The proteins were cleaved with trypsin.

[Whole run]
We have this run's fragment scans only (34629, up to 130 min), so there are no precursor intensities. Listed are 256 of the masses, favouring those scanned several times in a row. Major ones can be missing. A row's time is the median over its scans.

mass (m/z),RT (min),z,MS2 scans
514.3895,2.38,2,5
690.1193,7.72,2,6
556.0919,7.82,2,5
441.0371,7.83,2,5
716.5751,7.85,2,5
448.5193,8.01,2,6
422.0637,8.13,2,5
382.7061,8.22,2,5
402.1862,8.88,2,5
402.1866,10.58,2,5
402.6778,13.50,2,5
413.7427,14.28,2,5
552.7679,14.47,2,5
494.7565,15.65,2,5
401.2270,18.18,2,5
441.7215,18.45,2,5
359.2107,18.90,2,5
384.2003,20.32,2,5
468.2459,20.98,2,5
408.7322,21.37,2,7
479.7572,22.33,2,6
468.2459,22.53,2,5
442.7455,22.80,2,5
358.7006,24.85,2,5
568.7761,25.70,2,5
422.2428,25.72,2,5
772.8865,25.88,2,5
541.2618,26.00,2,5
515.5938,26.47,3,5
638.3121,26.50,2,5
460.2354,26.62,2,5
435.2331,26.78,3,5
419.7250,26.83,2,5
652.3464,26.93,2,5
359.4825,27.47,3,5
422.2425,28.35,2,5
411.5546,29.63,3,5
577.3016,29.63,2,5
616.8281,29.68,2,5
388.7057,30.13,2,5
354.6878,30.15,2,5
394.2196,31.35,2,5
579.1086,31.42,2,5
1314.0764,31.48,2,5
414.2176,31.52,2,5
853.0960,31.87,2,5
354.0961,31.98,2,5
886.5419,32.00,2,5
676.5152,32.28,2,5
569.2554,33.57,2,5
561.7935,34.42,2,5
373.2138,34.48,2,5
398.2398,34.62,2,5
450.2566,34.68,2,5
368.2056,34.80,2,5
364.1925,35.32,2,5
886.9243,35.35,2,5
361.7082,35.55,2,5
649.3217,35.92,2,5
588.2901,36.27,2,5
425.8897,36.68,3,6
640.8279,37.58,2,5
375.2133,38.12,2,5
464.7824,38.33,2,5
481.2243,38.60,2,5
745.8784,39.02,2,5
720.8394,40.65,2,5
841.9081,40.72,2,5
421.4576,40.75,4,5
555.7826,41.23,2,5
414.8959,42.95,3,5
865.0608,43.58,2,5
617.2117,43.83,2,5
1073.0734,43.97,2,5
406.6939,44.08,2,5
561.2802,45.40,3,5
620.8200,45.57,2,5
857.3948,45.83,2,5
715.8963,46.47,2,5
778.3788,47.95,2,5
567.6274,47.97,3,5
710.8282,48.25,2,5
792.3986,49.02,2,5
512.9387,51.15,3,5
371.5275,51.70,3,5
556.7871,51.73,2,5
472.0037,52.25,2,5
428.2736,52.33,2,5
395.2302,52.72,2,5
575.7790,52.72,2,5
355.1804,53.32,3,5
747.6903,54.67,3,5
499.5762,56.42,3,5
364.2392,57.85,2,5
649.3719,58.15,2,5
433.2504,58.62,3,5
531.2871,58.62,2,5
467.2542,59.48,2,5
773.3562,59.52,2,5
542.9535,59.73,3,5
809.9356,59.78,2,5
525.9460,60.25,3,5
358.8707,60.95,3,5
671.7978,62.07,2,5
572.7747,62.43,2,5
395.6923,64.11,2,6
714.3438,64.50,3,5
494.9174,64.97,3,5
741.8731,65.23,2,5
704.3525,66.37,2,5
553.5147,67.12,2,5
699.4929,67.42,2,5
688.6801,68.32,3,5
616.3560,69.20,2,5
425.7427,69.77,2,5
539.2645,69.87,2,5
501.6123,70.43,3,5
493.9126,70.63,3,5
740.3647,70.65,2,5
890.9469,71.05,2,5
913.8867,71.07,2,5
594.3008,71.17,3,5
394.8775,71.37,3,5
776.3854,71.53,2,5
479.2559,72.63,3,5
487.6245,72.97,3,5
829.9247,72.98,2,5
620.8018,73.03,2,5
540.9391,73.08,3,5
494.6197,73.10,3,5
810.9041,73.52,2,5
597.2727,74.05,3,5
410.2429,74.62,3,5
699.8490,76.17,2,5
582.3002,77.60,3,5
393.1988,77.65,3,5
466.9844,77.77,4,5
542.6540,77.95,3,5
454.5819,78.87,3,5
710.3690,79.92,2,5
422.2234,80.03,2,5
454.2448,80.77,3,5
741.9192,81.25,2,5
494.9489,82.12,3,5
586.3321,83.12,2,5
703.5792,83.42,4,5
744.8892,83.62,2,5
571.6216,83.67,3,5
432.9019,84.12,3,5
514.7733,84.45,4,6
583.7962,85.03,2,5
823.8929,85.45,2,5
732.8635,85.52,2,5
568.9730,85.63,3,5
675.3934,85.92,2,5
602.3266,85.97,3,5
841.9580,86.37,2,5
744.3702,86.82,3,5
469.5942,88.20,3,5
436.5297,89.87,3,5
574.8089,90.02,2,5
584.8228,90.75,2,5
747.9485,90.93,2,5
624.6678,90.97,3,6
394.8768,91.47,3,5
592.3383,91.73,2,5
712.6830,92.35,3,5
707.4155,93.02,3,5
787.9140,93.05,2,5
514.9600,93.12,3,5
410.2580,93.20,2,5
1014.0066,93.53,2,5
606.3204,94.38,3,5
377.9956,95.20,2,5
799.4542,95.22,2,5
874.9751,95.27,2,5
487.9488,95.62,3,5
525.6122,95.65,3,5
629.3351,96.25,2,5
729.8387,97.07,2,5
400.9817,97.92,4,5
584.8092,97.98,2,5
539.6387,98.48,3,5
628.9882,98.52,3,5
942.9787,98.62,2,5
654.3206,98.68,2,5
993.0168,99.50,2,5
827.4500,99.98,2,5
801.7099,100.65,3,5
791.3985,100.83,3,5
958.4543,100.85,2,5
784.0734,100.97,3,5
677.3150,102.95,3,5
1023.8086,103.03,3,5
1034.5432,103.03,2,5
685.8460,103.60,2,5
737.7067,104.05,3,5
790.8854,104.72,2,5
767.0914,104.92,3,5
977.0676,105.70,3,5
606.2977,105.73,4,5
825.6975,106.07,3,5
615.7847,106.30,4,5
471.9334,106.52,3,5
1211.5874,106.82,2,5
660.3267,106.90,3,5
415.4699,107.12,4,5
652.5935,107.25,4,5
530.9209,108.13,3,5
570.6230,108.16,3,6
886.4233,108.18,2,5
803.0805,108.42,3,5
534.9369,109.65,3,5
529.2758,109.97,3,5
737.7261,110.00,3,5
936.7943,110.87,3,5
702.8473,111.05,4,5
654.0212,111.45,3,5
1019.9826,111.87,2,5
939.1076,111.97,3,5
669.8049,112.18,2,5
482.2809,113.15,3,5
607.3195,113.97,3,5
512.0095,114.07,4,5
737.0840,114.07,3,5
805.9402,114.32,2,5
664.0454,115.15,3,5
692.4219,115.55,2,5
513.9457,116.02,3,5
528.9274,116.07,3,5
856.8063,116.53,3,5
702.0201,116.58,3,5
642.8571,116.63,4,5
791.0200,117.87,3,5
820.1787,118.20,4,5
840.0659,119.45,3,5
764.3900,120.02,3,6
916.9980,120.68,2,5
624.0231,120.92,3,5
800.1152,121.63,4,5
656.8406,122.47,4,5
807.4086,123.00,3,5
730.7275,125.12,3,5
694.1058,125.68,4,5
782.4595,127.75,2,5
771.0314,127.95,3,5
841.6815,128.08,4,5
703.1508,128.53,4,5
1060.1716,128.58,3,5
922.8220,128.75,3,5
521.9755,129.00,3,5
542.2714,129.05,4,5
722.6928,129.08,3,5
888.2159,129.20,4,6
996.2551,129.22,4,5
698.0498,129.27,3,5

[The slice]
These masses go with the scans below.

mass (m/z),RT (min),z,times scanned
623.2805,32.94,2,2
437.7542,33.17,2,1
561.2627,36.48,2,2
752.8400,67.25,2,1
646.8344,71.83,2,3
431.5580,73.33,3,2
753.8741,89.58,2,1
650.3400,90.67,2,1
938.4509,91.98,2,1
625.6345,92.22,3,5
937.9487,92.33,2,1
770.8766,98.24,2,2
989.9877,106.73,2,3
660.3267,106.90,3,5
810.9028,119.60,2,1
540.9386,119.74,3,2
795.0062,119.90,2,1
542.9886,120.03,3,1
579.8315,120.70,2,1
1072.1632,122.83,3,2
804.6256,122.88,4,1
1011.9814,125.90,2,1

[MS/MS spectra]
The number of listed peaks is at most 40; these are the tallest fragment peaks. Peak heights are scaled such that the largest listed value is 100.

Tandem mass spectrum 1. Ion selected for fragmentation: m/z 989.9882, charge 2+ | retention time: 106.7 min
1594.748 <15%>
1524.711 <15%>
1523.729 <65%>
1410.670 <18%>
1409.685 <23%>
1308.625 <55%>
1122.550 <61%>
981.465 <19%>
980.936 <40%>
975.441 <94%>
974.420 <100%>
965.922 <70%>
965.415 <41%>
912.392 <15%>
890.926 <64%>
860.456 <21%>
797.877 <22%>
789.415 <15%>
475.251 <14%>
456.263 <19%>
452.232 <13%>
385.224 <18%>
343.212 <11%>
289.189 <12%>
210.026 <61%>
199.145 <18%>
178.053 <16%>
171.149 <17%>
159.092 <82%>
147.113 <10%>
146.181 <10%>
Peptide candidates: {"VVWANTWFDAGKEADAAK": 0.99}
Identified fragments: 147.113 (y_1+) | 159.092 (imm(W)) | 171.149 (a_2+) | 199.145 (b_2+) | 289.189 (y_3+) | 385.224 (b_3+) | 456.263 (b_4+) | 475.251 (y_5+) | 789.415 (y_8+) | 797.877 (y_15++) | 860.456 (y_9+) | 890.926 (y_16++) | 981.465 (parent-NH3++) | 1122.550 (y_11+) | 1308.625 (y_12+) | 1409.685 (y_13+) | 1523.729 (y_14+) | 1594.748 (y_15+)

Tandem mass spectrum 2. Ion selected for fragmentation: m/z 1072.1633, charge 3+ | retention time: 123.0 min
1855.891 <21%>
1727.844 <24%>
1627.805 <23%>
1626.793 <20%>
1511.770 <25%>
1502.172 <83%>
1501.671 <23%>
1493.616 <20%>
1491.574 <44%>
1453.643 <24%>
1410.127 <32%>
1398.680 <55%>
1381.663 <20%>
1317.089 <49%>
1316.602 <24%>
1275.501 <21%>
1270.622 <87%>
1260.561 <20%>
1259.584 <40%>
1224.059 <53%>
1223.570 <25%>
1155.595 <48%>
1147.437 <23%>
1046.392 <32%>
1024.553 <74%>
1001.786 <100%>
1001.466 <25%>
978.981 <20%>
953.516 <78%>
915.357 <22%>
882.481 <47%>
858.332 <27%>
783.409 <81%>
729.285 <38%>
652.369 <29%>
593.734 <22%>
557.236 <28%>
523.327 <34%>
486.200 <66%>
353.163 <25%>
Peptide candidates: {"LVPSWDAGDEGMTGATDLQDMAAVMEFTKK": 0.99}
Identified fragments: 486.200 (internal-PSWD) | 523.327 (y_4+) | 557.236 (internal-PSWDA) | 652.369 (y_5+) | 783.409 (y_6+) | 882.481 (y_7+) | 953.516 (y_8+) | 978.981 (y_18++) | 1024.553 (y_9+) | 1155.595 (y_10+) | 1270.622 (y_11+) | 1381.663 (y_12-NH3+) | 1398.680 (y_12+) | 1501.671 (y_28++) | 1511.770 (y_13+) | 1626.793 (y_14+) | 1627.805 (y_14+ iso1) | 1727.844 (y_15+) | 1855.891 (y_17+)

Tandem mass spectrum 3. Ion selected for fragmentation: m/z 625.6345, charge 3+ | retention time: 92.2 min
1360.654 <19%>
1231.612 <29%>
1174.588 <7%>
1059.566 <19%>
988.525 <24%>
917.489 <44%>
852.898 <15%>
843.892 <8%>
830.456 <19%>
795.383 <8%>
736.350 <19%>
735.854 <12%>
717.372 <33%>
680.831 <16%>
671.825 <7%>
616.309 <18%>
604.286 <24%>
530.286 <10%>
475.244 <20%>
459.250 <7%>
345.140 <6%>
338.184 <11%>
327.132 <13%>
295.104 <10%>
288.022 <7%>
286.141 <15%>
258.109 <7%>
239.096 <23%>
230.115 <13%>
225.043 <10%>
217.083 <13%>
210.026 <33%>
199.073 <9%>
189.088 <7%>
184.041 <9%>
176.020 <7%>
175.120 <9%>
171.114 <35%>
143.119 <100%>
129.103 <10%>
Peptide candidates: {"AVDTQEGDAASLLEHYR": 0.99}
Identified fragments: 143.119 (a_2+) | 171.114 (b_2+) | 175.120 (y_1+) | 189.088 (internal-DT-CO) | 199.073 (internal-DT-H2O) | 217.083 (internal-DT) | 230.115 (internal-TQ) | 258.109 (internal-QE) | 286.141 (b_3+) | 327.132 (internal-DTQ-H2O) | 338.184 (y_2+) | 345.140 (internal-DTQ) | 459.250 (y_7++) | 475.244 (y_3+) | 530.286 (y_9++) | 604.286 (y_4+) | 616.309 (y_11++) | 671.825 (y_12-H2O++) | 680.831 (y_12++) | 717.372 (y_5+) | 735.854 (y_13-H2O++) | 736.350 (y_13-NH3++) | 795.383 (y_14++) | 830.456 (y_6+) | 843.892 (y_15-H2O++) | 852.898 (y_15++) | 917.489 (y_7+) | 988.525 (y_8+) | 1059.566 (y_9+) | 1174.588 (y_10+) | 1231.612 (y_11+) | 1360.654 (y_12+)

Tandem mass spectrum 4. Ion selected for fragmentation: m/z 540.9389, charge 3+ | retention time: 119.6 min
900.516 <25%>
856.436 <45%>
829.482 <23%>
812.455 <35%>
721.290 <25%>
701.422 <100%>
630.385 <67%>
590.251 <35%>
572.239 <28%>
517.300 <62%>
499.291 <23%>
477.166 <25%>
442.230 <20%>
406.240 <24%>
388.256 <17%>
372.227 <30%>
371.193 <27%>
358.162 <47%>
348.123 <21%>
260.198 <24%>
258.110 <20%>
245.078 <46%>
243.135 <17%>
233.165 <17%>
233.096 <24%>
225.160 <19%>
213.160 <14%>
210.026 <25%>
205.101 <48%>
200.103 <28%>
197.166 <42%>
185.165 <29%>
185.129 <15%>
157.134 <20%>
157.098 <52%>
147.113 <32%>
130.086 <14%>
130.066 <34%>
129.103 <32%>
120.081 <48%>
Peptide candidates: {"TMDELMAQAIEQIK": 0.99}
Identified fragments: 129.103 (y_1-H2O+) | 130.086 (y_1-NH3+) | 147.113 (y_1+) | 157.134 (internal-AI-CO) | 185.129 (internal-AI) | 200.103 (internal-AQ) | 205.101 (a_2+) | 233.096 (b_2+) | 243.135 (internal-EL) | 245.078 (internal-DE) | 258.110 (internal-EQ) | 260.198 (y_2+) | 348.123 (b_3+) | 358.162 (internal-DEL) | 371.193 (internal-IEQ) | 388.256 (y_3+) | 406.240 (y_7-H2O++) | 442.230 (internal-QAIE) | 477.166 (b_4+) | 499.291 (y_4-H2O+) | 517.300 (y_4+) | 572.239 (b_5-H2O+) | 590.251 (b_5+) | 630.385 (y_5+) | 701.422 (y_6+) | 721.290 (b_6+) | 812.455 (y_7-NH3+) | 829.482 (y_7+) | 900.516 (y_8+)

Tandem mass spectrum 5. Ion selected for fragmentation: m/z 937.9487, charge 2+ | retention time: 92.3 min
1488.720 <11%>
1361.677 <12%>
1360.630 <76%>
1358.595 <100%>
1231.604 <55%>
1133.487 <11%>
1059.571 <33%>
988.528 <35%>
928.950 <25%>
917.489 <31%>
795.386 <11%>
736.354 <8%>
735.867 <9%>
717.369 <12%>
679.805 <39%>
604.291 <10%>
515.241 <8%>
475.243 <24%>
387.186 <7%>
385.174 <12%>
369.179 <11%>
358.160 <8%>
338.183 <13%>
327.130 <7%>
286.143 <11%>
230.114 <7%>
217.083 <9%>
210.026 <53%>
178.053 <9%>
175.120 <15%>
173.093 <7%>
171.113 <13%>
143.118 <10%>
The same neutral mass as scan 3, in a different charge state and at about the same time. Shared peaks include scan 3's y_4+, y_5+, y_7+, y_8+, y_9+, y_11+, y_12+ and y_14++.
Peptide candidates: {"AVDTQEGDAASLLEHYR": 0.99}
Identified fragments: 143.118 (a_2+) | 171.113 (b_2+) | 175.120 (y_1+) | 217.083 (internal-DT) | 230.114 (internal-TQ) | 286.143 (b_3+) | 338.183 (y_2+) | 369.179 (b_4-H2O+) | 387.186 (b_4+) | 475.243 (y_3+) | 515.241 (b_5+) | 604.291 (y_4+) | 717.369 (y_5+) | 735.867 (y_13-H2O++) | 736.354 (y_13-NH3++) | 795.386 (y_14++) | 917.489 (y_7+) | 928.950 (parent-H2O++) | 988.528 (y_8+) | 1059.571 (y_9+) | 1231.604 (y_11+) | 1360.630 (y_12+) | 1488.720 (y_13+)

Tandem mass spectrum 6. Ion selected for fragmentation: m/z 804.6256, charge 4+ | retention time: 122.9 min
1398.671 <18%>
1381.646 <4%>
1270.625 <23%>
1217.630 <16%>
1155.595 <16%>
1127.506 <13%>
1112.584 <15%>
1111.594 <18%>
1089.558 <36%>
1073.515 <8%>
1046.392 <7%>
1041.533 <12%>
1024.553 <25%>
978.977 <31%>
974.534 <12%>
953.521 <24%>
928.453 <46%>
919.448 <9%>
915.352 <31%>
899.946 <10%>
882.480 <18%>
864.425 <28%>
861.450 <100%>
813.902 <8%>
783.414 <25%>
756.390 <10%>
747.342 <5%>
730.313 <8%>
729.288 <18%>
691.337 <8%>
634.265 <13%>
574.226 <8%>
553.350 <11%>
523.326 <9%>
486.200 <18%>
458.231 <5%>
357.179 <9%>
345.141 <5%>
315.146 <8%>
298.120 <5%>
Peptide candidates: {"LVPSWDAGDEGMTGATDLQDMAAVMEFTKK at M+1": 0.99}
Identified fragments: 345.141 (internal-GATD) | 357.179 (internal-DLQ) | 486.200 (internal-PSWD) | 523.326 (y_4+) | 691.337 (y_12-NH3++) | 756.390 (y_13++) | 783.414 (y_6+) | 813.902 (y_14++) | 864.425 (y_15++) | 882.480 (y_7+) | 899.946 (y_16++) | 919.448 (y_17-H2O++) | 928.453 (y_17++) | 953.521 (y_8+) | 978.977 (y_18++) | 1024.553 (y_9+) | 1127.506 (b_11+) | 1155.595 (y_10+) | 1270.625 (y_11+) | 1381.646 (y_12-NH3+) | 1398.671 (y_12+)

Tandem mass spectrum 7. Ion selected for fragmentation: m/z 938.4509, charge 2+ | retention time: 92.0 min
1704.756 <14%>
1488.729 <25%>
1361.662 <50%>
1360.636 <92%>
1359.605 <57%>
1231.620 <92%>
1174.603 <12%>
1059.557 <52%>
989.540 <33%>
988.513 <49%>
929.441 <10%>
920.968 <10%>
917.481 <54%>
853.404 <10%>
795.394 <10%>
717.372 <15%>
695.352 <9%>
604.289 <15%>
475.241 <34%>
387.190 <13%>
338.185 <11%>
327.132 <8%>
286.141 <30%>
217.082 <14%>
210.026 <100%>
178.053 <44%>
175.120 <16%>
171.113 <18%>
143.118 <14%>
Peptide candidates: {"AVDTQEGDAASLLEHYR at M+1": 0.99}
Identified fragments: 143.118 (a_2+) | 171.113 (b_2+) | 175.120 (y_1+) | 217.082 (internal-DT) | 286.141 (b_3+) | 338.185 (y_2+) | 387.190 (b_4+) | 475.241 (y_3+) | 604.289 (y_4+) | 717.372 (y_5+) | 795.394 (y_14++) | 917.481 (y_7+) | 929.441 (parent-NH3++) | 988.513 (y_8+) | 1059.557 (y_9+) | 1174.603 (y_10+) | 1231.620 (y_11+) | 1360.636 (y_12+) | 1488.729 (y_13+) | 1704.756 (y_15+)

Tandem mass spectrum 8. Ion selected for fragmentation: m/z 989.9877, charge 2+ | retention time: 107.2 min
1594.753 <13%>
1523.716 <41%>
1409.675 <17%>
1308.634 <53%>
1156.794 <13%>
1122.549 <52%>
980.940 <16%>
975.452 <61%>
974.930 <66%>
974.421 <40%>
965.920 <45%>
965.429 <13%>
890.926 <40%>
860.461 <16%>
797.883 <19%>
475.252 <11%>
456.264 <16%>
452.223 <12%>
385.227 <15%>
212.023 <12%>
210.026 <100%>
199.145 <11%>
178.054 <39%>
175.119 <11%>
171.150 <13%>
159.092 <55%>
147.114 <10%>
The same precursor as scan 1 and at about the same time. Recurring here: scan 1's y_9+, y_11+, y_12+, y_13+, y_14+, y_15+, y_15++ and y_16++.
Peptide candidates: {"VVWANTWFDAGKEADAAK": 0.99}
Identified fragments: 147.114 (y_1+) | 159.092 (imm(W)) | 171.150 (a_2+) | 199.145 (b_2+) | 385.227 (b_3+) | 456.264 (b_4+) | 475.252 (y_5+) | 797.883 (y_15++) | 860.461 (y_9+) | 890.926 (y_16++) | 1122.549 (y_11+) | 1308.634 (y_12+) | 1409.675 (y_13+) | 1523.716 (y_14+) | 1594.753 (y_15+)

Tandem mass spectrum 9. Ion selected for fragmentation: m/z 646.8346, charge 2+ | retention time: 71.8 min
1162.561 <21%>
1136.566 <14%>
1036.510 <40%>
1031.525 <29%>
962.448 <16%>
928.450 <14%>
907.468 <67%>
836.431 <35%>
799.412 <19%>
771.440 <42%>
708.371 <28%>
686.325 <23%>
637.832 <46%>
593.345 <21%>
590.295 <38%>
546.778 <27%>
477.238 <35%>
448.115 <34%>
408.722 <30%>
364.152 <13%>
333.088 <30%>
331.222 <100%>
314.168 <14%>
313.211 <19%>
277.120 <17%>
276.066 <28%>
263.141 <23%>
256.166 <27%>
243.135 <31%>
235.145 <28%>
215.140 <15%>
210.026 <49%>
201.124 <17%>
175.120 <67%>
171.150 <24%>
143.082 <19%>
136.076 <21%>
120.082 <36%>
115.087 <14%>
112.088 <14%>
Peptide candidates: {"ISFEIEQDRR": 0.99}
Identified fragments: 112.088 (imm(R-NH3)) | 120.082 (imm(F)) | 175.120 (y_1+) | 201.124 (b_2+) | 215.140 (internal-EI-CO) | 243.135 (internal-EI) | 277.120 (internal-FE) | 313.211 (y_2-H2O+) | 331.222 (y_2+) | 364.152 (internal-SFE) | 408.722 (y_6++) | 477.238 (b_4+) | 546.778 (y_8++) | 590.295 (y_9++) | 637.832 (parent-H2O++) | 686.325 (y_5-NH3+) | 799.412 (y_6-NH3+) | 928.450 (y_7-NH3+) | 962.448 (b_8+) | 1162.561 (y_9-NH3+)

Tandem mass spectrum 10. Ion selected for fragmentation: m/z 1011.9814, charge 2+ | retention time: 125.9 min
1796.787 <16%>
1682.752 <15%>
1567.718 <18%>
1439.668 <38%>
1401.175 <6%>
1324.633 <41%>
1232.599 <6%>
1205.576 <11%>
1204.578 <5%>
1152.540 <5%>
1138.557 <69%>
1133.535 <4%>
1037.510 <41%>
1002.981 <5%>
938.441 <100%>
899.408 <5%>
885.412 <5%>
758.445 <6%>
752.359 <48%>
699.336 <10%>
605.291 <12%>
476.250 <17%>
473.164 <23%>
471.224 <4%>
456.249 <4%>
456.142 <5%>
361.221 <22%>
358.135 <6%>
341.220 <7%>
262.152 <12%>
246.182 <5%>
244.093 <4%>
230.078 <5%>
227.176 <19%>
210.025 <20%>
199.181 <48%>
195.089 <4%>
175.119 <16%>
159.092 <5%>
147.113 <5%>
Peptide candidates: {"LINDQDWTVWFEDVSR": 0.99}
Identified fragments: 159.092 (imm(W)) | 175.119 (y_1+) | 199.181 (a_2+) | 227.176 (b_2+) | 230.078 (internal-ND) | 244.093 (internal-DQ) | 262.152 (y_2+) | 341.220 (b_3+) | 358.135 (internal-NDQ) | 361.221 (y_3+) | 456.249 (b_4+) | 471.224 (internal-INDQ) | 473.164 (internal-NDQD) | 476.250 (y_4+) | 605.291 (y_5+) | 699.336 (b_6+) | 752.359 (y_6+) | 885.412 (b_7+) | 938.441 (y_7+) | 1002.981 (parent-H2O++) | 1037.510 (y_8+) | 1138.557 (y_9+) | 1324.633 (y_10+) | 1439.668 (y_11+) | 1567.718 (y_12+) | 1682.752 (y_13+) | 1796.787 (y_14+)

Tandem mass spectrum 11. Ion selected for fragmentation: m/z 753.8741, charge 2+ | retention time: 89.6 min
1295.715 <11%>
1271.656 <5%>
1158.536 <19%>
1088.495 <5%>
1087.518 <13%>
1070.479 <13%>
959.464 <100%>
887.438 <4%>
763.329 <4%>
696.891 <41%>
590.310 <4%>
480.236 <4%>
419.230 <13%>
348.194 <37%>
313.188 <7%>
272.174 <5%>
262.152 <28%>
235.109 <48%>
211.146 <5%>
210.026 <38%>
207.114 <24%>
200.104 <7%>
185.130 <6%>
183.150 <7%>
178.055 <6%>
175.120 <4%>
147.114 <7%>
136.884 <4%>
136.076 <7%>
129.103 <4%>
Peptide candidates: {"AYLAQPVEWADSR at M+1": 0.99}
Identified fragments: 136.076 (imm(Y)) | 175.120 (y_1+) | 185.130 (internal-LA) | 200.104 (internal-AQ) | 207.114 (a_2+) | 235.109 (b_2+) | 262.152 (y_2+) | 313.188 (internal-LAQ) | 348.194 (b_3+) | 419.230 (b_4+) | 480.236 (y_8++) | 959.464 (y_8+) | 1087.518 (y_9+) | 1271.656 (y_11+)

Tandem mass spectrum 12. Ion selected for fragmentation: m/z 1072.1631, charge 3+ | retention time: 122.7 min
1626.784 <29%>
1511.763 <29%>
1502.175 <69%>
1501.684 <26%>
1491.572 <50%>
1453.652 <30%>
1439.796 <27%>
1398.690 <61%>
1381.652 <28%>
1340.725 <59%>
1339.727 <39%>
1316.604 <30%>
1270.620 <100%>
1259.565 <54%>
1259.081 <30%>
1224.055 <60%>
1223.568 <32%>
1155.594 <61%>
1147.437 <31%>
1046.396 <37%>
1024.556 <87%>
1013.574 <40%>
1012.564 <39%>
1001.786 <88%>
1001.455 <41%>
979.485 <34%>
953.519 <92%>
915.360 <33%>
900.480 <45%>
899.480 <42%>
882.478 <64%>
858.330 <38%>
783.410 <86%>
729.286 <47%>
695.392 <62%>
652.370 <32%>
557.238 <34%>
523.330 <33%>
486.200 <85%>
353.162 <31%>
The same precursor as scan 2 and at about the same time. Recurring here: that scan's y_8+, y_9+, y_10+, y_11+, y_12+, y_13+, y_14+ and y_28++.
Peptide candidates: {"LVPSWDAGDEGMTGATDLQDMAAVMEFTKK": 0.99}
Identified fragments: 486.200 (internal-PSWD) | 523.330 (y_4+) | 557.238 (internal-PSWDA) | 652.370 (y_5+) | 783.410 (y_6+) | 882.478 (y_7+) | 953.519 (y_8+) | 1001.455 (y_28+++) | 1001.786 (y_28+++ iso1) | 1024.556 (y_9+) | 1155.594 (y_10+) | 1223.568 (y_23++) | 1259.081 (y_24++) | 1270.620 (y_11+) | 1316.604 (y_25++) | 1381.652 (y_12-NH3+) | 1398.690 (y_12+) | 1501.684 (y_28++) | 1502.175 (y_28++ iso1) | 1511.763 (y_13+) | 1626.784 (y_14+)
Looks chimeric with: SDYPNQVNNVLGFPYIFR/2 at m/z 1072.03, with 695.392 (y_5+) | 899.480 (y_7+) | 1012.564 (y_8+) | 1339.727 (y_11+)

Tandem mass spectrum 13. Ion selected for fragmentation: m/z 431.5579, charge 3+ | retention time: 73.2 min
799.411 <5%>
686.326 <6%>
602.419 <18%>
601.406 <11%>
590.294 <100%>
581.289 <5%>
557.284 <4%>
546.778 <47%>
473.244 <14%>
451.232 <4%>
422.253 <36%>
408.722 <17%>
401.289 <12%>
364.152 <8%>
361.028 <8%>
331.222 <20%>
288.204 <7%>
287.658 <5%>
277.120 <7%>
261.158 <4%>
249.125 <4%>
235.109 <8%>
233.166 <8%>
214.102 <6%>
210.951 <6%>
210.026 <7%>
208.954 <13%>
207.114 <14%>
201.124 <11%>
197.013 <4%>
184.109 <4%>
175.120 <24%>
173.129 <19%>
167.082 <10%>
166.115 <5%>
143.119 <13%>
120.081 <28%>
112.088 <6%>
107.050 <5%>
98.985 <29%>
The same neutral mass as scan 9, in a different charge state. The peaks in common include scan 9's b_2+, y_1+, y_2+, y_6++, y_8++ and y_9++.
Peptide candidates: {"ISFEIEQDRR": 0.99}
Identified fragments: 112.088 (imm(R-NH3)) | 120.081 (imm(F)) | 166.115 (y_2++) | 173.129 (a_2+) | 175.120 (y_1+) | 201.124 (b_2+) | 207.114 (internal-SF-CO) | 235.109 (internal-SF) | 249.125 (internal-FE-CO) | 277.120 (internal-FE) | 287.658 (y_4++) | 331.222 (y_2+) | 364.152 (internal-SFE) | 408.722 (y_6++) | 473.244 (y_7++) | 546.778 (y_8++) | 557.284 (y_4-NH3+) | 581.289 (y_9-H2O++) | 590.294 (y_9++) | 686.326 (y_5-NH3+) | 799.411 (y_6-NH3+)

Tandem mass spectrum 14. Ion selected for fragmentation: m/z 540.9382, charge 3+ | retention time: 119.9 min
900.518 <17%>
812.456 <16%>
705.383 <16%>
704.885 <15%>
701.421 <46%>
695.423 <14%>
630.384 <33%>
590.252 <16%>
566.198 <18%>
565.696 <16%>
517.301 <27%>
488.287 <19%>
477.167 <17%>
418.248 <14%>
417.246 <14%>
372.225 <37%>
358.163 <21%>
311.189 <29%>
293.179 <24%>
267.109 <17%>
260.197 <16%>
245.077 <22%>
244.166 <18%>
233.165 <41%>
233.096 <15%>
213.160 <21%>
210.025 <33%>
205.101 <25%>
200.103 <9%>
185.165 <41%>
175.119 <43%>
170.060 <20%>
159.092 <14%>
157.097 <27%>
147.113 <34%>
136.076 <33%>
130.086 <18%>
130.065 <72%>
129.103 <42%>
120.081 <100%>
Same precursor as scan 4 and at about the same time. The peaks in common include that scan's b_4+, b_5+, y_1+, y_2+, y_4+, y_5+, y_6+ and y_8+.
Peptide candidates: {"TMDELMAQAIEQIK": 0.99}
Identified fragments: 129.103 (y_1-H2O+) | 130.086 (y_1-NH3+) | 147.113 (y_1+) | 205.101 (a_2+) | 233.096 (b_2+) | 260.197 (y_2+) | 358.163 (internal-DEL) | 477.167 (b_4+) | 517.301 (y_4+) | 590.252 (b_5+) | 630.384 (y_5+) | 701.421 (y_6+) | 812.456 (y_7-NH3+) | 900.518 (y_8+)

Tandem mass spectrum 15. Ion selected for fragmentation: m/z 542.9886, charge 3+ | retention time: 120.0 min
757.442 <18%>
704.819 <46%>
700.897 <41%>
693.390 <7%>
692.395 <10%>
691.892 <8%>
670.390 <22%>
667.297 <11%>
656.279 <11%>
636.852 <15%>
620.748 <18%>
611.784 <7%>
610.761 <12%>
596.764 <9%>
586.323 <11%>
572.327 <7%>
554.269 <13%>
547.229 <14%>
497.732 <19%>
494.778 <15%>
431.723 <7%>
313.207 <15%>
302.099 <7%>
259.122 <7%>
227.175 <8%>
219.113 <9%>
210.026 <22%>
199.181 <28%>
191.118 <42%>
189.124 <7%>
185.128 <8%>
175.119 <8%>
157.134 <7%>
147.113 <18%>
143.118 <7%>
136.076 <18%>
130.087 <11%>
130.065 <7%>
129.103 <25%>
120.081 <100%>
Peptide candidates: no confident match

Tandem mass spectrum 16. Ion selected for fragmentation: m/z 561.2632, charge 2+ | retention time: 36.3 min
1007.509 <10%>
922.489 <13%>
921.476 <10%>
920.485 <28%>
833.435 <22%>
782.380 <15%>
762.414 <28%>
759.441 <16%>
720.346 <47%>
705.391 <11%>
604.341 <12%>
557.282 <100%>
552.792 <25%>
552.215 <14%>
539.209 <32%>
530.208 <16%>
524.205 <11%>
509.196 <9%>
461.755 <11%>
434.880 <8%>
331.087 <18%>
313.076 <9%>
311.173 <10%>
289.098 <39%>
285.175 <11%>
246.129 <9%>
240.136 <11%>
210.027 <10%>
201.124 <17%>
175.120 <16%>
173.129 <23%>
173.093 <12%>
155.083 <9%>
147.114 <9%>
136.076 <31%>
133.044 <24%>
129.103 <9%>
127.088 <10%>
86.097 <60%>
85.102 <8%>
Peptide candidates: {"AGC[Carbamidomethyl]LYPNNGR": 0.90}
Identified fragments: 86.097 (imm(L/I)) | 133.044 (imm(C(cam))) | 136.076 (imm(Y)) | 175.120 (y_1+) | 289.098 (b_3+) | 557.282 (y_5+) | 720.346 (y_6+) | 833.435 (y_7+)
Looks chimeric with: LSGTGTSGATLR/2 at m/z 560.80, with 201.124 (b_2+) | 604.341 (y_6+) | 705.391 (y_7+) | 762.414 (y_8+) | 920.485 (y_10+)

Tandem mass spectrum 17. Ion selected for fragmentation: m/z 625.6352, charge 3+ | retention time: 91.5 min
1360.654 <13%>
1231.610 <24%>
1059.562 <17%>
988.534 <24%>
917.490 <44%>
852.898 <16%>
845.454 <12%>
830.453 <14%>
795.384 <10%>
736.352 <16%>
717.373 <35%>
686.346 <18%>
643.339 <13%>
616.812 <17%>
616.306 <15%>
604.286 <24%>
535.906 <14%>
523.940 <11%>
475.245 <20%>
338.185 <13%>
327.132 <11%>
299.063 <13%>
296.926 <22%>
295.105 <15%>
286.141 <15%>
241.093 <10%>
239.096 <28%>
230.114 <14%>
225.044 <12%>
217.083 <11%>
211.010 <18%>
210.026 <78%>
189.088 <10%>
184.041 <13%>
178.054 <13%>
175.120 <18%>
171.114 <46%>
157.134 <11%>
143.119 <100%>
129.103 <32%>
Same neutral mass as scan 5, at another charge. Recurring here: that scan's y_4+, y_5+, y_7+, y_8+, y_9+, y_11+, y_12+ and y_14++.
Peptide candidates: {"AVDTQEGDAASLLEHYR": 0.99}
Identified fragments: 143.119 (a_2+) | 171.114 (b_2+) | 175.120 (y_1+) | 189.088 (internal-DT-CO) | 217.083 (internal-DT) | 230.114 (internal-TQ) | 286.141 (b_3+) | 338.185 (y_2+) | 475.245 (y_3+) | 604.286 (y_4+) | 616.306 (y_11++) | 616.812 (y_11++ iso1) | 717.373 (y_5+) | 736.352 (y_13-NH3++) | 795.384 (y_14++) | 830.453 (y_6+) | 852.898 (y_15++) | 917.490 (y_7+) | 988.534 (y_8+) | 1059.562 (y_9+) | 1231.610 (y_11+) | 1360.654 (y_12+)

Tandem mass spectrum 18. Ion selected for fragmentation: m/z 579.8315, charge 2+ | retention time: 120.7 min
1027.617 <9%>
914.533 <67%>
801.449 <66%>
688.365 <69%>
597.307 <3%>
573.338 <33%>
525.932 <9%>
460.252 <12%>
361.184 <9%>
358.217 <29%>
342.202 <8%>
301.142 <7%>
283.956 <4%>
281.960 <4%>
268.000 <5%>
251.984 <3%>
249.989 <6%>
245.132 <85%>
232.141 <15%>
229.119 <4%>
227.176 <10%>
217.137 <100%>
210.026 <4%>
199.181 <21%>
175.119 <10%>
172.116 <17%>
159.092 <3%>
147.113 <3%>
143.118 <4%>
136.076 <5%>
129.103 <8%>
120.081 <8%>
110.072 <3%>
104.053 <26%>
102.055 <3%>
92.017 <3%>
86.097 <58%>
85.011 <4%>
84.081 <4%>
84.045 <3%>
Peptide candidates: {"MLLIDLVEGR": 0.99}
Identified fragments: 84.045 (imm(E-H2O)) | 86.097 (imm(L/I)) | 102.055 (imm(E)) | 104.053 (imm(M)) | 175.119 (y_1+) | 199.181 (internal-LL-CO) | 217.137 (a_2+) | 227.176 (internal-LL) | 229.119 (internal-ID) | 232.141 (y_2+) | 245.132 (b_2+) | 342.202 (internal-LID) | 358.217 (b_3+) | 361.184 (y_3+) | 460.252 (y_4+) | 573.338 (y_5+) | 688.365 (y_6+) | 801.449 (y_7+) | 914.533 (y_8+) | 1027.617 (y_9+)

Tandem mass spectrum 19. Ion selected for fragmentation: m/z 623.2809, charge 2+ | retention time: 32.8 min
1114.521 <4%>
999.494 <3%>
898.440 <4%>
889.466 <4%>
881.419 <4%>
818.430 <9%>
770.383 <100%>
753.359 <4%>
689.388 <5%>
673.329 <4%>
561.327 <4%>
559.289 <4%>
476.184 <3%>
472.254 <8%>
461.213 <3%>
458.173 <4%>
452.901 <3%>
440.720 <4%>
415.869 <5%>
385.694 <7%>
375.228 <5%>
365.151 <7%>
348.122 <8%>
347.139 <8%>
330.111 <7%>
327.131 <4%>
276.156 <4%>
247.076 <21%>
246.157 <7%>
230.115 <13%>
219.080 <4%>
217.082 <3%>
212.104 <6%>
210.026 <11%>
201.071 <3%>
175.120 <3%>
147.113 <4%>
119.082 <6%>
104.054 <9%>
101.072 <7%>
Peptide candidates: {"MDTQPNSPEAR": 0.99}
Identified fragments: 101.072 (imm(Q)) | 104.054 (imm(M)) | 175.120 (y_1+) | 212.104 (internal-PN) | 217.082 (internal-DT) | 219.080 (a_2+) | 230.115 (internal-TQ) | 246.157 (y_2+) | 247.076 (b_2+) | 330.111 (b_3-H2O+) | 348.122 (b_3+) | 385.694 (y_7++) | 440.720 (y_8-H2O++) | 458.173 (b_4-H2O+) | 472.254 (y_4+) | 476.184 (b_4+) | 559.289 (y_5+) | 673.329 (y_6+) | 753.359 (y_7-NH3+) | 770.383 (y_7+) | 881.419 (y_8-NH3+) | 898.440 (y_8+) | 999.494 (y_9+) | 1114.521 (y_10+)
Looks chimeric with: AGDNAEQSVVEK/2 at m/z 623.80, with 147.113 (y_1+) | 276.156 (y_2+) | 375.228 (y_3+) | 561.327 (y_5+) | 689.388 (y_6+) | 818.430 (y_7+) | 889.466 (y_8+)

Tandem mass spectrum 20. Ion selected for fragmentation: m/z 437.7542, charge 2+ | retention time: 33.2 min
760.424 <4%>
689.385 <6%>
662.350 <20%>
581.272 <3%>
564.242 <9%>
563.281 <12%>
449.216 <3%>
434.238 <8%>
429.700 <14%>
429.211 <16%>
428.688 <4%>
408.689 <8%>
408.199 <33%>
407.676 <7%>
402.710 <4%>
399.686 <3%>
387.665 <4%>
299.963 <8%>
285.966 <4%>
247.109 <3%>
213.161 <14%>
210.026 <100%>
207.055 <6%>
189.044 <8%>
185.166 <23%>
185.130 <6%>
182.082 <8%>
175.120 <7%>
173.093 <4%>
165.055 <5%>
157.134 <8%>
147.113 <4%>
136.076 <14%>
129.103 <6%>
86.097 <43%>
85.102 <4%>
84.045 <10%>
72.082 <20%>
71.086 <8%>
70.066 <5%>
Peptide candidates: {"VLVEGTTR": 0.80, "none of these": 0.20}
Identified fragments: 72.082 (imm(V)) | 84.045 (imm(E-H2O)) | 86.097 (imm(L/I)) | 175.120 (y_1+) | 185.166 (a_2+) | 213.161 (b_2+) | 434.238 (y_4+) | 563.281 (y_5+) | 662.350 (y_6+)

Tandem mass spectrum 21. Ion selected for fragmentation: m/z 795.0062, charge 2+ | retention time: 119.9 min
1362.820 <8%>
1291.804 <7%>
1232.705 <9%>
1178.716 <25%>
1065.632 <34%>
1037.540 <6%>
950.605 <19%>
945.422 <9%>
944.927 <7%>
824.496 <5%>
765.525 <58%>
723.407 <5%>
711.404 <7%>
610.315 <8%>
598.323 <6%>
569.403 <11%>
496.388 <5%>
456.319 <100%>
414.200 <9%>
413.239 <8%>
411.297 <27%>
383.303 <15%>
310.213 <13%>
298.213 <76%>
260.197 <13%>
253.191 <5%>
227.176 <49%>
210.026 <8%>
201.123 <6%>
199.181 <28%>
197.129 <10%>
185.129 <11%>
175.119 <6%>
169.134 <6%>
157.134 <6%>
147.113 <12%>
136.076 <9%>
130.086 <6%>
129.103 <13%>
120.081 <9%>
Peptide candidates: {"LLALLDGQPVIPVLK": 0.99}
Identified fragments: 129.103 (y_1-H2O+) | 130.086 (y_1-NH3+) | 147.113 (y_1+) | 157.134 (internal-LA-CO) | 169.134 (internal-PV-CO) | 185.129 (internal-LA) | 197.129 (internal-PV) | 199.181 (a_2+) | 227.176 (b_2+) | 260.197 (y_2+) | 298.213 (b_3+) | 310.213 (internal-PVI) | 383.303 (a_4+) | 411.297 (b_4+) | 413.239 (internal-ALLD) | 414.200 (internal-LDGQ) | 456.319 (y_4+) | 569.403 (y_5+) | 765.525 (y_7+) | 824.496 (b_8+) | 950.605 (y_9+) | 1065.632 (y_10+) | 1178.716 (y_11+) | 1291.804 (y_12+)

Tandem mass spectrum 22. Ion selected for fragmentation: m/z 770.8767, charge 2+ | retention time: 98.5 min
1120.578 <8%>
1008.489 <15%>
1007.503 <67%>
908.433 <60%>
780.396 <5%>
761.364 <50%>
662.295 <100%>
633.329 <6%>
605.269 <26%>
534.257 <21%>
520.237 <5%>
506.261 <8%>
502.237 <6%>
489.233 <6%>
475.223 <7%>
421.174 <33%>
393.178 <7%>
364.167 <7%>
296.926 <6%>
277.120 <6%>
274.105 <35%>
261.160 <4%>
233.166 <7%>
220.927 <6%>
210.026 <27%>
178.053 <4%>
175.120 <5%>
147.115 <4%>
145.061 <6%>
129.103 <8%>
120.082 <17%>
Peptide candidates: {"SGEFIVFVGPSGC[Carbamidomethyl]GK": 0.99}
Identified fragments: 120.082 (imm(F)) | 129.103 (y_1-H2O+) | 145.061 (b_2+) | 147.115 (y_1+) | 233.166 (internal-FI-CO) | 261.160 (internal-FI) | 274.105 (b_3+) | 277.120 (internal-EF) | 364.167 (y_3+) | 393.178 (a_4+) | 421.174 (b_4+) | 506.261 (a_5+) | 534.257 (b_5+) | 605.269 (y_6+) | 633.329 (b_6+) | 662.295 (y_7+) | 761.364 (y_8+) | 780.396 (b_7+) | 908.433 (y_9+) | 1007.503 (y_10+) | 1120.578 (b_11+)

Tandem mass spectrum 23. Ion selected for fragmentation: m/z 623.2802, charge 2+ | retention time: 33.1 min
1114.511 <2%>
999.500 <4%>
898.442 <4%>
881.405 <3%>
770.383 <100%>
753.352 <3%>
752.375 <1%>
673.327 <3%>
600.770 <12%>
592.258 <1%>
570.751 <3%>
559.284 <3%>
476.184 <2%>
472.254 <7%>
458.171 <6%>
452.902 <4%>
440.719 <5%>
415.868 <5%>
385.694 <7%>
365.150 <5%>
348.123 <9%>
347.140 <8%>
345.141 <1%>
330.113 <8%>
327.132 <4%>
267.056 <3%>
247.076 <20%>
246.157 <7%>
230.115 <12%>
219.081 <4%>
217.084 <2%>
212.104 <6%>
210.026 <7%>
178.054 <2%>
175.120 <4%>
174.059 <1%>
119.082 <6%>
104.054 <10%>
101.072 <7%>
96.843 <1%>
Same precursor as scan 19 and at about the same time. Recurring here: that scan's y_4+, y_5+, y_6+, y_7+, y_7++, y_8+, y_9+ and y_10+.
Peptide candidates: {"MDTQPNSPEAR": 0.99}
Identified fragments: 101.072 (imm(Q)) | 104.054 (imm(M)) | 175.120 (y_1+) | 212.104 (internal-PN) | 217.084 (internal-DT) | 219.081 (a_2+) | 230.115 (internal-TQ) | 246.157 (y_2+) | 247.076 (b_2+) | 327.132 (internal-DTQ-H2O) | 330.113 (b_3-H2O+) | 345.141 (internal-DTQ) | 348.123 (b_3+) | 385.694 (y_7++) | 440.719 (y_8-H2O++) | 458.171 (b_4-H2O+) | 472.254 (y_4+) | 476.184 (b_4+) | 559.284 (y_5+) | 673.327 (y_6+) | 752.375 (y_7-H2O+) | 753.352 (y_7-NH3+) | 770.383 (y_7+) | 881.405 (y_8-NH3+) | 898.442 (y_8+) | 999.500 (y_9+) | 1114.511 (y_10+)

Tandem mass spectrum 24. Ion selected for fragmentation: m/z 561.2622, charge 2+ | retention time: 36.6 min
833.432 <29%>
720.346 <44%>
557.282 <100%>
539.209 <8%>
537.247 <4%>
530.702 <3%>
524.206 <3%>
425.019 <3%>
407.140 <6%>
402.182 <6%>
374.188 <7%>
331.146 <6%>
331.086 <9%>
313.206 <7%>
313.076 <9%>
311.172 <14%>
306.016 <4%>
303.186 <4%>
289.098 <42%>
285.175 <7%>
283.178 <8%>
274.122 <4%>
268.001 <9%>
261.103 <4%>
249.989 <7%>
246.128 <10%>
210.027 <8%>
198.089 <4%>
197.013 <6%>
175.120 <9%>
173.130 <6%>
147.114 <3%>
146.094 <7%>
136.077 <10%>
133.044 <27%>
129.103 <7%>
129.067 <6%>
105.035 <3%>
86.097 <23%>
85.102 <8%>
The same precursor as scan 16 and at about the same time. The peaks in common include that scan's b_3+, y_1+, y_5+, y_6+ and y_7+.
Peptide candidates: {"AGC[Carbamidomethyl]LYPNNGR": 0.99}
Identified fragments: 86.097 (imm(L/I)) | 129.067 (b_2+) | 133.044 (imm(C(cam))) | 136.077 (imm(Y)) | 175.120 (y_1+) | 246.128 (internal-C[Carbamidomethyl]L-CO) | 261.103 (a_3+) | 274.122 (internal-C[Carbamidomethyl]L) | 289.098 (b_3+) | 331.146 (internal-GC[Carbamidomethyl]L) | 374.188 (a_4+) | 402.182 (b_4+) | 557.282 (y_5+) | 720.346 (y_6+) | 833.432 (y_7+)

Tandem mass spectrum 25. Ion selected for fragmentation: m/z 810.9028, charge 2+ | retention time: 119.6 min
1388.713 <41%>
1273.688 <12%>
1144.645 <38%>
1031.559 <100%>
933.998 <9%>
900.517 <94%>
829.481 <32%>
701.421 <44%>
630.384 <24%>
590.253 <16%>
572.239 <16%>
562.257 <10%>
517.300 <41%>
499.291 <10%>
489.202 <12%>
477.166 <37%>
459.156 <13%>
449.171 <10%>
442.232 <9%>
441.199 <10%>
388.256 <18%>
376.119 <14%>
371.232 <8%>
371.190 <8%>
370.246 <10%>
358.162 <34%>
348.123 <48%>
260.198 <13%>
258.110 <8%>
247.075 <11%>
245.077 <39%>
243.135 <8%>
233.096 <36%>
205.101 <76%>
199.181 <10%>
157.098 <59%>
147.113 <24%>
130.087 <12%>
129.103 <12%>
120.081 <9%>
Same neutral mass as scan 14, in a different charge state and at about the same time. The peaks in common include that scan's b_4+, b_5+, y_1+, y_2+, y_4+, y_5+, y_6+ and y_8+.
Peptide candidates: {"TMDELMAQAIEQIK": 0.99}
Identified fragments: 129.103 (y_1-H2O+) | 130.087 (y_1-NH3+) | 147.113 (y_1+) | 205.101 (a_2+) | 233.096 (b_2+) | 243.135 (internal-EL) | 245.077 (internal-DE) | 247.075 (internal-MD) | 258.110 (internal-EQ) | 260.198 (y_2+) | 348.123 (b_3+) | 358.162 (internal-DEL) | 370.246 (y_3-H2O+) | 371.232 (y_3-NH3+) | 376.119 (internal-MDE) | 388.256 (y_3+) | 442.232 (internal-QAIE) | 449.171 (a_4+) | 459.156 (b_4-H2O+) | 477.166 (b_4+) | 489.202 (internal-MDEL) | 499.291 (y_4-H2O+) | 517.300 (y_4+) | 562.257 (a_5+) | 572.239 (b_5-H2O+) | 590.253 (b_5+) | 630.384 (y_5+) | 701.421 (y_6+) | 829.481 (y_7+) | 900.517 (y_8+) | 1031.559 (y_9+) | 1144.645 (y_10+) | 1273.688 (y_11+) | 1388.713 (y_12+)

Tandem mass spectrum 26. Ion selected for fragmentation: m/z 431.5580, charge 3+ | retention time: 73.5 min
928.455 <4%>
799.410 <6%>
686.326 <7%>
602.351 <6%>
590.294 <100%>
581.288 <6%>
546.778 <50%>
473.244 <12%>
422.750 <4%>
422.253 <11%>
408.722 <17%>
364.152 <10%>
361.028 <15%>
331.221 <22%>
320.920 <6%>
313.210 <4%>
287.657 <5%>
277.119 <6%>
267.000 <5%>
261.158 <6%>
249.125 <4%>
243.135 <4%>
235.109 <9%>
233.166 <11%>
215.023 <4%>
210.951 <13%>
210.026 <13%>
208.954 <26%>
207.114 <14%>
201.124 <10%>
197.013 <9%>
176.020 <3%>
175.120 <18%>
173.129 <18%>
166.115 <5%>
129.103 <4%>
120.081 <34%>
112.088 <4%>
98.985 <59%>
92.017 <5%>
The same precursor as scan 13 and at about the same time. The peaks in common include scan 13's y_1+, y_2+, y_2++, y_4++, y_6++, y_7++, y_8++ and y_9++.
Peptide candidates: {"ISFEIEQDRR": 0.99}
Identified fragments: 112.088 (imm(R-NH3)) | 120.081 (imm(F)) | 166.115 (y_2++) | 173.129 (a_2+) | 175.120 (y_1+) | 201.124 (b_2+) | 207.114 (internal-SF-CO) | 235.109 (internal-SF) | 243.135 (internal-EI) | 249.125 (internal-FE-CO) | 277.119 (internal-FE) | 287.657 (y_4++) | 313.210 (y_2-H2O+) | 331.221 (y_2+) | 364.152 (internal-SFE) | 408.722 (y_6++) | 473.244 (y_7++) | 546.778 (y_8++) | 581.288 (y_9-H2O++) | 590.294 (y_9++) | 686.326 (y_5-NH3+) | 799.410 (y_6-NH3+) | 928.455 (y_7-NH3+)

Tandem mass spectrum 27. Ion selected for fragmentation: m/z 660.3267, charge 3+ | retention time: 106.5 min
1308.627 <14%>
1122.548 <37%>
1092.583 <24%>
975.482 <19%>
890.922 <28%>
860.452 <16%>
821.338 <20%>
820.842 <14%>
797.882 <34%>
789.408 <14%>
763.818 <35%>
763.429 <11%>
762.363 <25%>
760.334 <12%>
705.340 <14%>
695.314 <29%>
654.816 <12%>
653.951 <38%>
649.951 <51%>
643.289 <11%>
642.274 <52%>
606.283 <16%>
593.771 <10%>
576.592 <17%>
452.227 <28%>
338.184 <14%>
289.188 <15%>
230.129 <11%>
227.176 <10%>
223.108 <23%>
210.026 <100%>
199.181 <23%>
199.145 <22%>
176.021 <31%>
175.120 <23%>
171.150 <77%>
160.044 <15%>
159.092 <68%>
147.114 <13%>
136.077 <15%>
The same neutral mass as scan 8, at another charge. Recurring here: scan 8's b_2+, y_1+, y_9+, y_11+, y_12+, y_15++ and y_16++.
Peptide candidates: {"VVWANTWFDAGKEADAAK": 0.99}
Identified fragments: 147.114 (y_1+) | 159.092 (imm(W)) | 171.150 (a_2+) | 199.145 (b_2+) | 289.188 (y_3+) | 654.816 (y_12++) | 705.340 (y_13++) | 762.363 (y_14++) | 789.408 (y_8+) | 797.882 (y_15++) | 860.452 (y_9+) | 890.922 (y_16++) | 975.482 (y_10+) | 1122.548 (y_11+) | 1308.627 (y_12+)

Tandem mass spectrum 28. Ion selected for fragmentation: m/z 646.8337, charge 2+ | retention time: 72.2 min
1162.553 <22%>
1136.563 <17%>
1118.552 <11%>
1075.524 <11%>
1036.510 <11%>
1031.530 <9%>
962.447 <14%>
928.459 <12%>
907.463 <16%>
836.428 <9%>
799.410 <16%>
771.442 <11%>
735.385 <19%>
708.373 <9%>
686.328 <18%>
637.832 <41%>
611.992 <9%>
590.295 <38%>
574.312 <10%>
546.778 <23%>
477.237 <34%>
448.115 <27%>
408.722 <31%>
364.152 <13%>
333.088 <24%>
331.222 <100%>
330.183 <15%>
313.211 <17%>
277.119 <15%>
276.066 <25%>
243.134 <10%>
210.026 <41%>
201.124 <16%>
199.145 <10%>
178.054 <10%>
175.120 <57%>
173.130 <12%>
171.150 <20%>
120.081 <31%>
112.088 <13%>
The same neutral mass as scan 26, in a different charge state. Shared peaks include scan 26's b_2+, y_1+, y_2+, y_6++, y_8++ and y_9++.
Peptide candidates: {"ISFEIEQDRR": 0.99}
Identified fragments: 112.088 (imm(R-NH3)) | 120.081 (imm(F)) | 173.130 (a_2+) | 175.120 (y_1+) | 201.124 (b_2+) | 243.134 (internal-EI) | 277.119 (internal-FE) | 313.211 (y_2-H2O+) | 330.183 (b_3-H2O+) | 331.222 (y_2+) | 364.152 (internal-SFE) | 408.722 (y_6++) | 477.237 (b_4+) | 546.778 (y_8++) | 574.312 (y_4+) | 590.295 (y_9++) | 637.832 (parent-H2O++) | 686.328 (y_5-NH3+) | 799.410 (y_6-NH3+) | 928.459 (y_7-NH3+) | 962.447 (b_8+) | 1075.524 (y_8-NH3+) | 1118.552 (b_9+) | 1162.553 (y_9-NH3+)

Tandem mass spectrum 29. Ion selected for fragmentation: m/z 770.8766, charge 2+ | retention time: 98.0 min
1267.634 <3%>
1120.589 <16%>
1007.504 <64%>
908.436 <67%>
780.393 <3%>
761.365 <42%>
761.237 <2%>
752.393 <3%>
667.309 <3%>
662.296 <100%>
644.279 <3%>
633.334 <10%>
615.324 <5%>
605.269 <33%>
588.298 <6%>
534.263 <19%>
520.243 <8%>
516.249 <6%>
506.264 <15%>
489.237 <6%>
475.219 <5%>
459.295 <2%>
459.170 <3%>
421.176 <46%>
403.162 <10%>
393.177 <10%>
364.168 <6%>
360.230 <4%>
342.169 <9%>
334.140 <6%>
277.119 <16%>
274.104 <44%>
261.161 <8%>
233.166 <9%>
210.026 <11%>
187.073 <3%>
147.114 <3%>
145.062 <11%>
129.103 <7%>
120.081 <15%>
Same precursor as scan 22 and at about the same time. The peaks in common include that scan's b_7+, y_1+, y_3+, y_6+, y_7+, y_8+, y_9+ and y_10+.
Peptide candidates: {"SGEFIVFVGPSGC[Carbamidomethyl]GK": 0.99}
Identified fragments: 120.081 (imm(F)) | 129.103 (y_1-H2O+) | 145.062 (b_2+) | 147.114 (y_1+) | 187.073 (internal-GE) | 233.166 (internal-FI-CO) | 261.161 (internal-FI) | 274.104 (b_3+) | 277.119 (internal-EF) | 334.140 (internal-GEF) | 360.230 (internal-FIV) | 364.168 (y_3+) | 393.177 (a_4+) | 403.162 (b_4-H2O+) | 421.176 (b_4+) | 459.170 (internal-PSGC[Carbamidomethyl]G) | 506.264 (a_5+) | 516.249 (b_5-H2O+) | 534.263 (b_5+) | 605.269 (y_6+) | 615.324 (b_6-H2O+) | 633.334 (b_6+) | 644.279 (y_7-H2O+) | 662.296 (y_7+) | 761.365 (y_8+) | 780.393 (b_7+) | 908.436 (y_9+) | 1007.504 (y_10+)

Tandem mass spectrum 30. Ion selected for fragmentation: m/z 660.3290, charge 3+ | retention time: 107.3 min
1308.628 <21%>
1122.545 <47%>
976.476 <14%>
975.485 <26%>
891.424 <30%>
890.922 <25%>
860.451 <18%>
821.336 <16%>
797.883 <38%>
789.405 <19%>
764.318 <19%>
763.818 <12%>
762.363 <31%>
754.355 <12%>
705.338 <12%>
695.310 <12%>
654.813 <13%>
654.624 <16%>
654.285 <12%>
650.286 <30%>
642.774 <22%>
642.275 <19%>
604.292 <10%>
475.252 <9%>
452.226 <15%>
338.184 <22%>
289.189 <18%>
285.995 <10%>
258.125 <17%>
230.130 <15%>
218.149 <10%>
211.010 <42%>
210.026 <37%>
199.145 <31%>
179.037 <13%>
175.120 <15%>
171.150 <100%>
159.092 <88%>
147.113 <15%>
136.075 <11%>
The same neutral mass as scan 1, at another charge. Recurring here: that scan's y_3+, y_5+, y_8+, y_9+, y_11+, y_12+, y_15++ and y_16++.
Peptide candidates: {"VVWANTWFDAGKEADAAK": 0.99}
Identified fragments: 147.113 (y_1+) | 159.092 (imm(W)) | 171.150 (a_2+) | 199.145 (b_2+) | 218.149 (y_2+) | 230.130 (internal-WA-CO) | 258.125 (internal-WA) | 289.189 (y_3+) | 475.252 (y_5+) | 604.292 (y_6+) | 654.813 (y_12++) | 705.338 (y_13++) | 762.363 (y_14++) | 789.405 (y_8+) | 797.883 (y_15++) | 860.451 (y_9+) | 890.922 (y_16++) | 891.424 (y_16++ iso1) | 975.485 (y_10+) | 1122.545 (y_11+) | 1308.628 (y_12+)

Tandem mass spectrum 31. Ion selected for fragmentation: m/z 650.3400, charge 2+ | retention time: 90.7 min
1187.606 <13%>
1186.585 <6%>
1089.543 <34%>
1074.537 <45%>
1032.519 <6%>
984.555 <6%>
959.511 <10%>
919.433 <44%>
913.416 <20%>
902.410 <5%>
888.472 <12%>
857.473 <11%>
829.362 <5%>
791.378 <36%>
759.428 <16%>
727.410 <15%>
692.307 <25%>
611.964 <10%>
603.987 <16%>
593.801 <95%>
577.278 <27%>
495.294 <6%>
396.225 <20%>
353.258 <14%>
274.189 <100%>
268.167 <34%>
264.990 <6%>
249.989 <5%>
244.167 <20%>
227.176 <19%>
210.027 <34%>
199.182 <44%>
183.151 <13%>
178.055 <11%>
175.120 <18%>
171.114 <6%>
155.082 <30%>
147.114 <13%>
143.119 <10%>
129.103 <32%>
Peptide candidates: {"IPGIQVDGMDVR": 0.99}
Identified fragments: 143.119 (internal-GI-CO) | 155.082 (internal-PG) | 171.114 (internal-GI) | 175.120 (y_1+) | 183.151 (a_2+) | 268.167 (b_3+) | 274.189 (y_2+) | 396.225 (internal-PGIQ) | 495.294 (internal-PGIQV) | 577.278 (y_5+) | 593.801 (y_11++) | 692.307 (y_6+) | 791.378 (y_7+) | 902.410 (y_8-NH3+) | 919.433 (y_8+) | 1032.519 (y_9+) | 1089.543 (y_10+) | 1186.585 (y_11+)
Looks chimeric with: ILDAEAAEEIVK/2 at m/z 650.85, with 147.114 (y_1+) | 227.176 (b_2+) | 759.428 (y_7+) | 888.472 (y_8+) | 959.511 (y_9+) | 1074.537 (y_10+)

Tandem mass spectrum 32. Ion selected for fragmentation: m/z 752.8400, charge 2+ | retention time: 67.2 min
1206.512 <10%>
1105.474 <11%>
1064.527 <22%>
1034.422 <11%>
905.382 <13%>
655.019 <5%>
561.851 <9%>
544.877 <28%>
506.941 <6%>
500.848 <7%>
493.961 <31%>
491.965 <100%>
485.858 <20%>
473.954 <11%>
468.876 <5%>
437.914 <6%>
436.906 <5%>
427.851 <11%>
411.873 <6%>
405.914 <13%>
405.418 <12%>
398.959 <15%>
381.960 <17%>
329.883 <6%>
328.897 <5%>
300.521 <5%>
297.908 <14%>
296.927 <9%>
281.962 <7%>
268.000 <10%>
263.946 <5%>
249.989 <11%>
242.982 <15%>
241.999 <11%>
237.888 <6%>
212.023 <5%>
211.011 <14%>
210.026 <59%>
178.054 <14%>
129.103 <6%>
Peptide candidates: {"LGQTAEGYEYMSR": 0.90}
Identified fragments: 905.382 (y_7+) | 1034.422 (y_8+) | 1105.474 (y_9+) | 1206.512 (y_10+)

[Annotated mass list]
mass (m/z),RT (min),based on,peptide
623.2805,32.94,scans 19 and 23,MDTQPNSPEAR
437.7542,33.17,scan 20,VLVEGTTR (uncertain)
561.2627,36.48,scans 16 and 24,AGC[Carbamidomethyl]LYPNNGR
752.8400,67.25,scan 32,LGQTAEGYEYMSR
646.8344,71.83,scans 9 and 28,ISFEIEQDRR
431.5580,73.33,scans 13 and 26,ISFEIEQDRR
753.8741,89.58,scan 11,AYLAQPVEWADSR at M+1
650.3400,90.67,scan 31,IPGIQVDGMDVR
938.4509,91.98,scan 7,AVDTQEGDAASLLEHYR at M+1
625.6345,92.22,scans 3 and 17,AVDTQEGDAASLLEHYR
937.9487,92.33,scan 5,AVDTQEGDAASLLEHYR
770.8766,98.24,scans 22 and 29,SGEFIVFVGPSGC[Carbamidomethyl]GK
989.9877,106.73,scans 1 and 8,VVWANTWFDAGKEADAAK
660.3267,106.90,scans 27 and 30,VVWANTWFDAGKEADAAK
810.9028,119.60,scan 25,TMDELMAQAIEQIK
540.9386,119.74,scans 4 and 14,TMDELMAQAIEQIK
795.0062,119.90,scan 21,LLALLDGQPVIPVLK
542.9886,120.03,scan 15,unknown
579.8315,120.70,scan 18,MLLIDLVEGR
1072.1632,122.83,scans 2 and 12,LVPSWDAGDEGMTGATDLQDMAAVMEFTKK
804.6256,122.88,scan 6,LVPSWDAGDEGMTGATDLQDMAAVMEFTKK at M+1
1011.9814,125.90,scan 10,LINDQDWTVWFEDVSR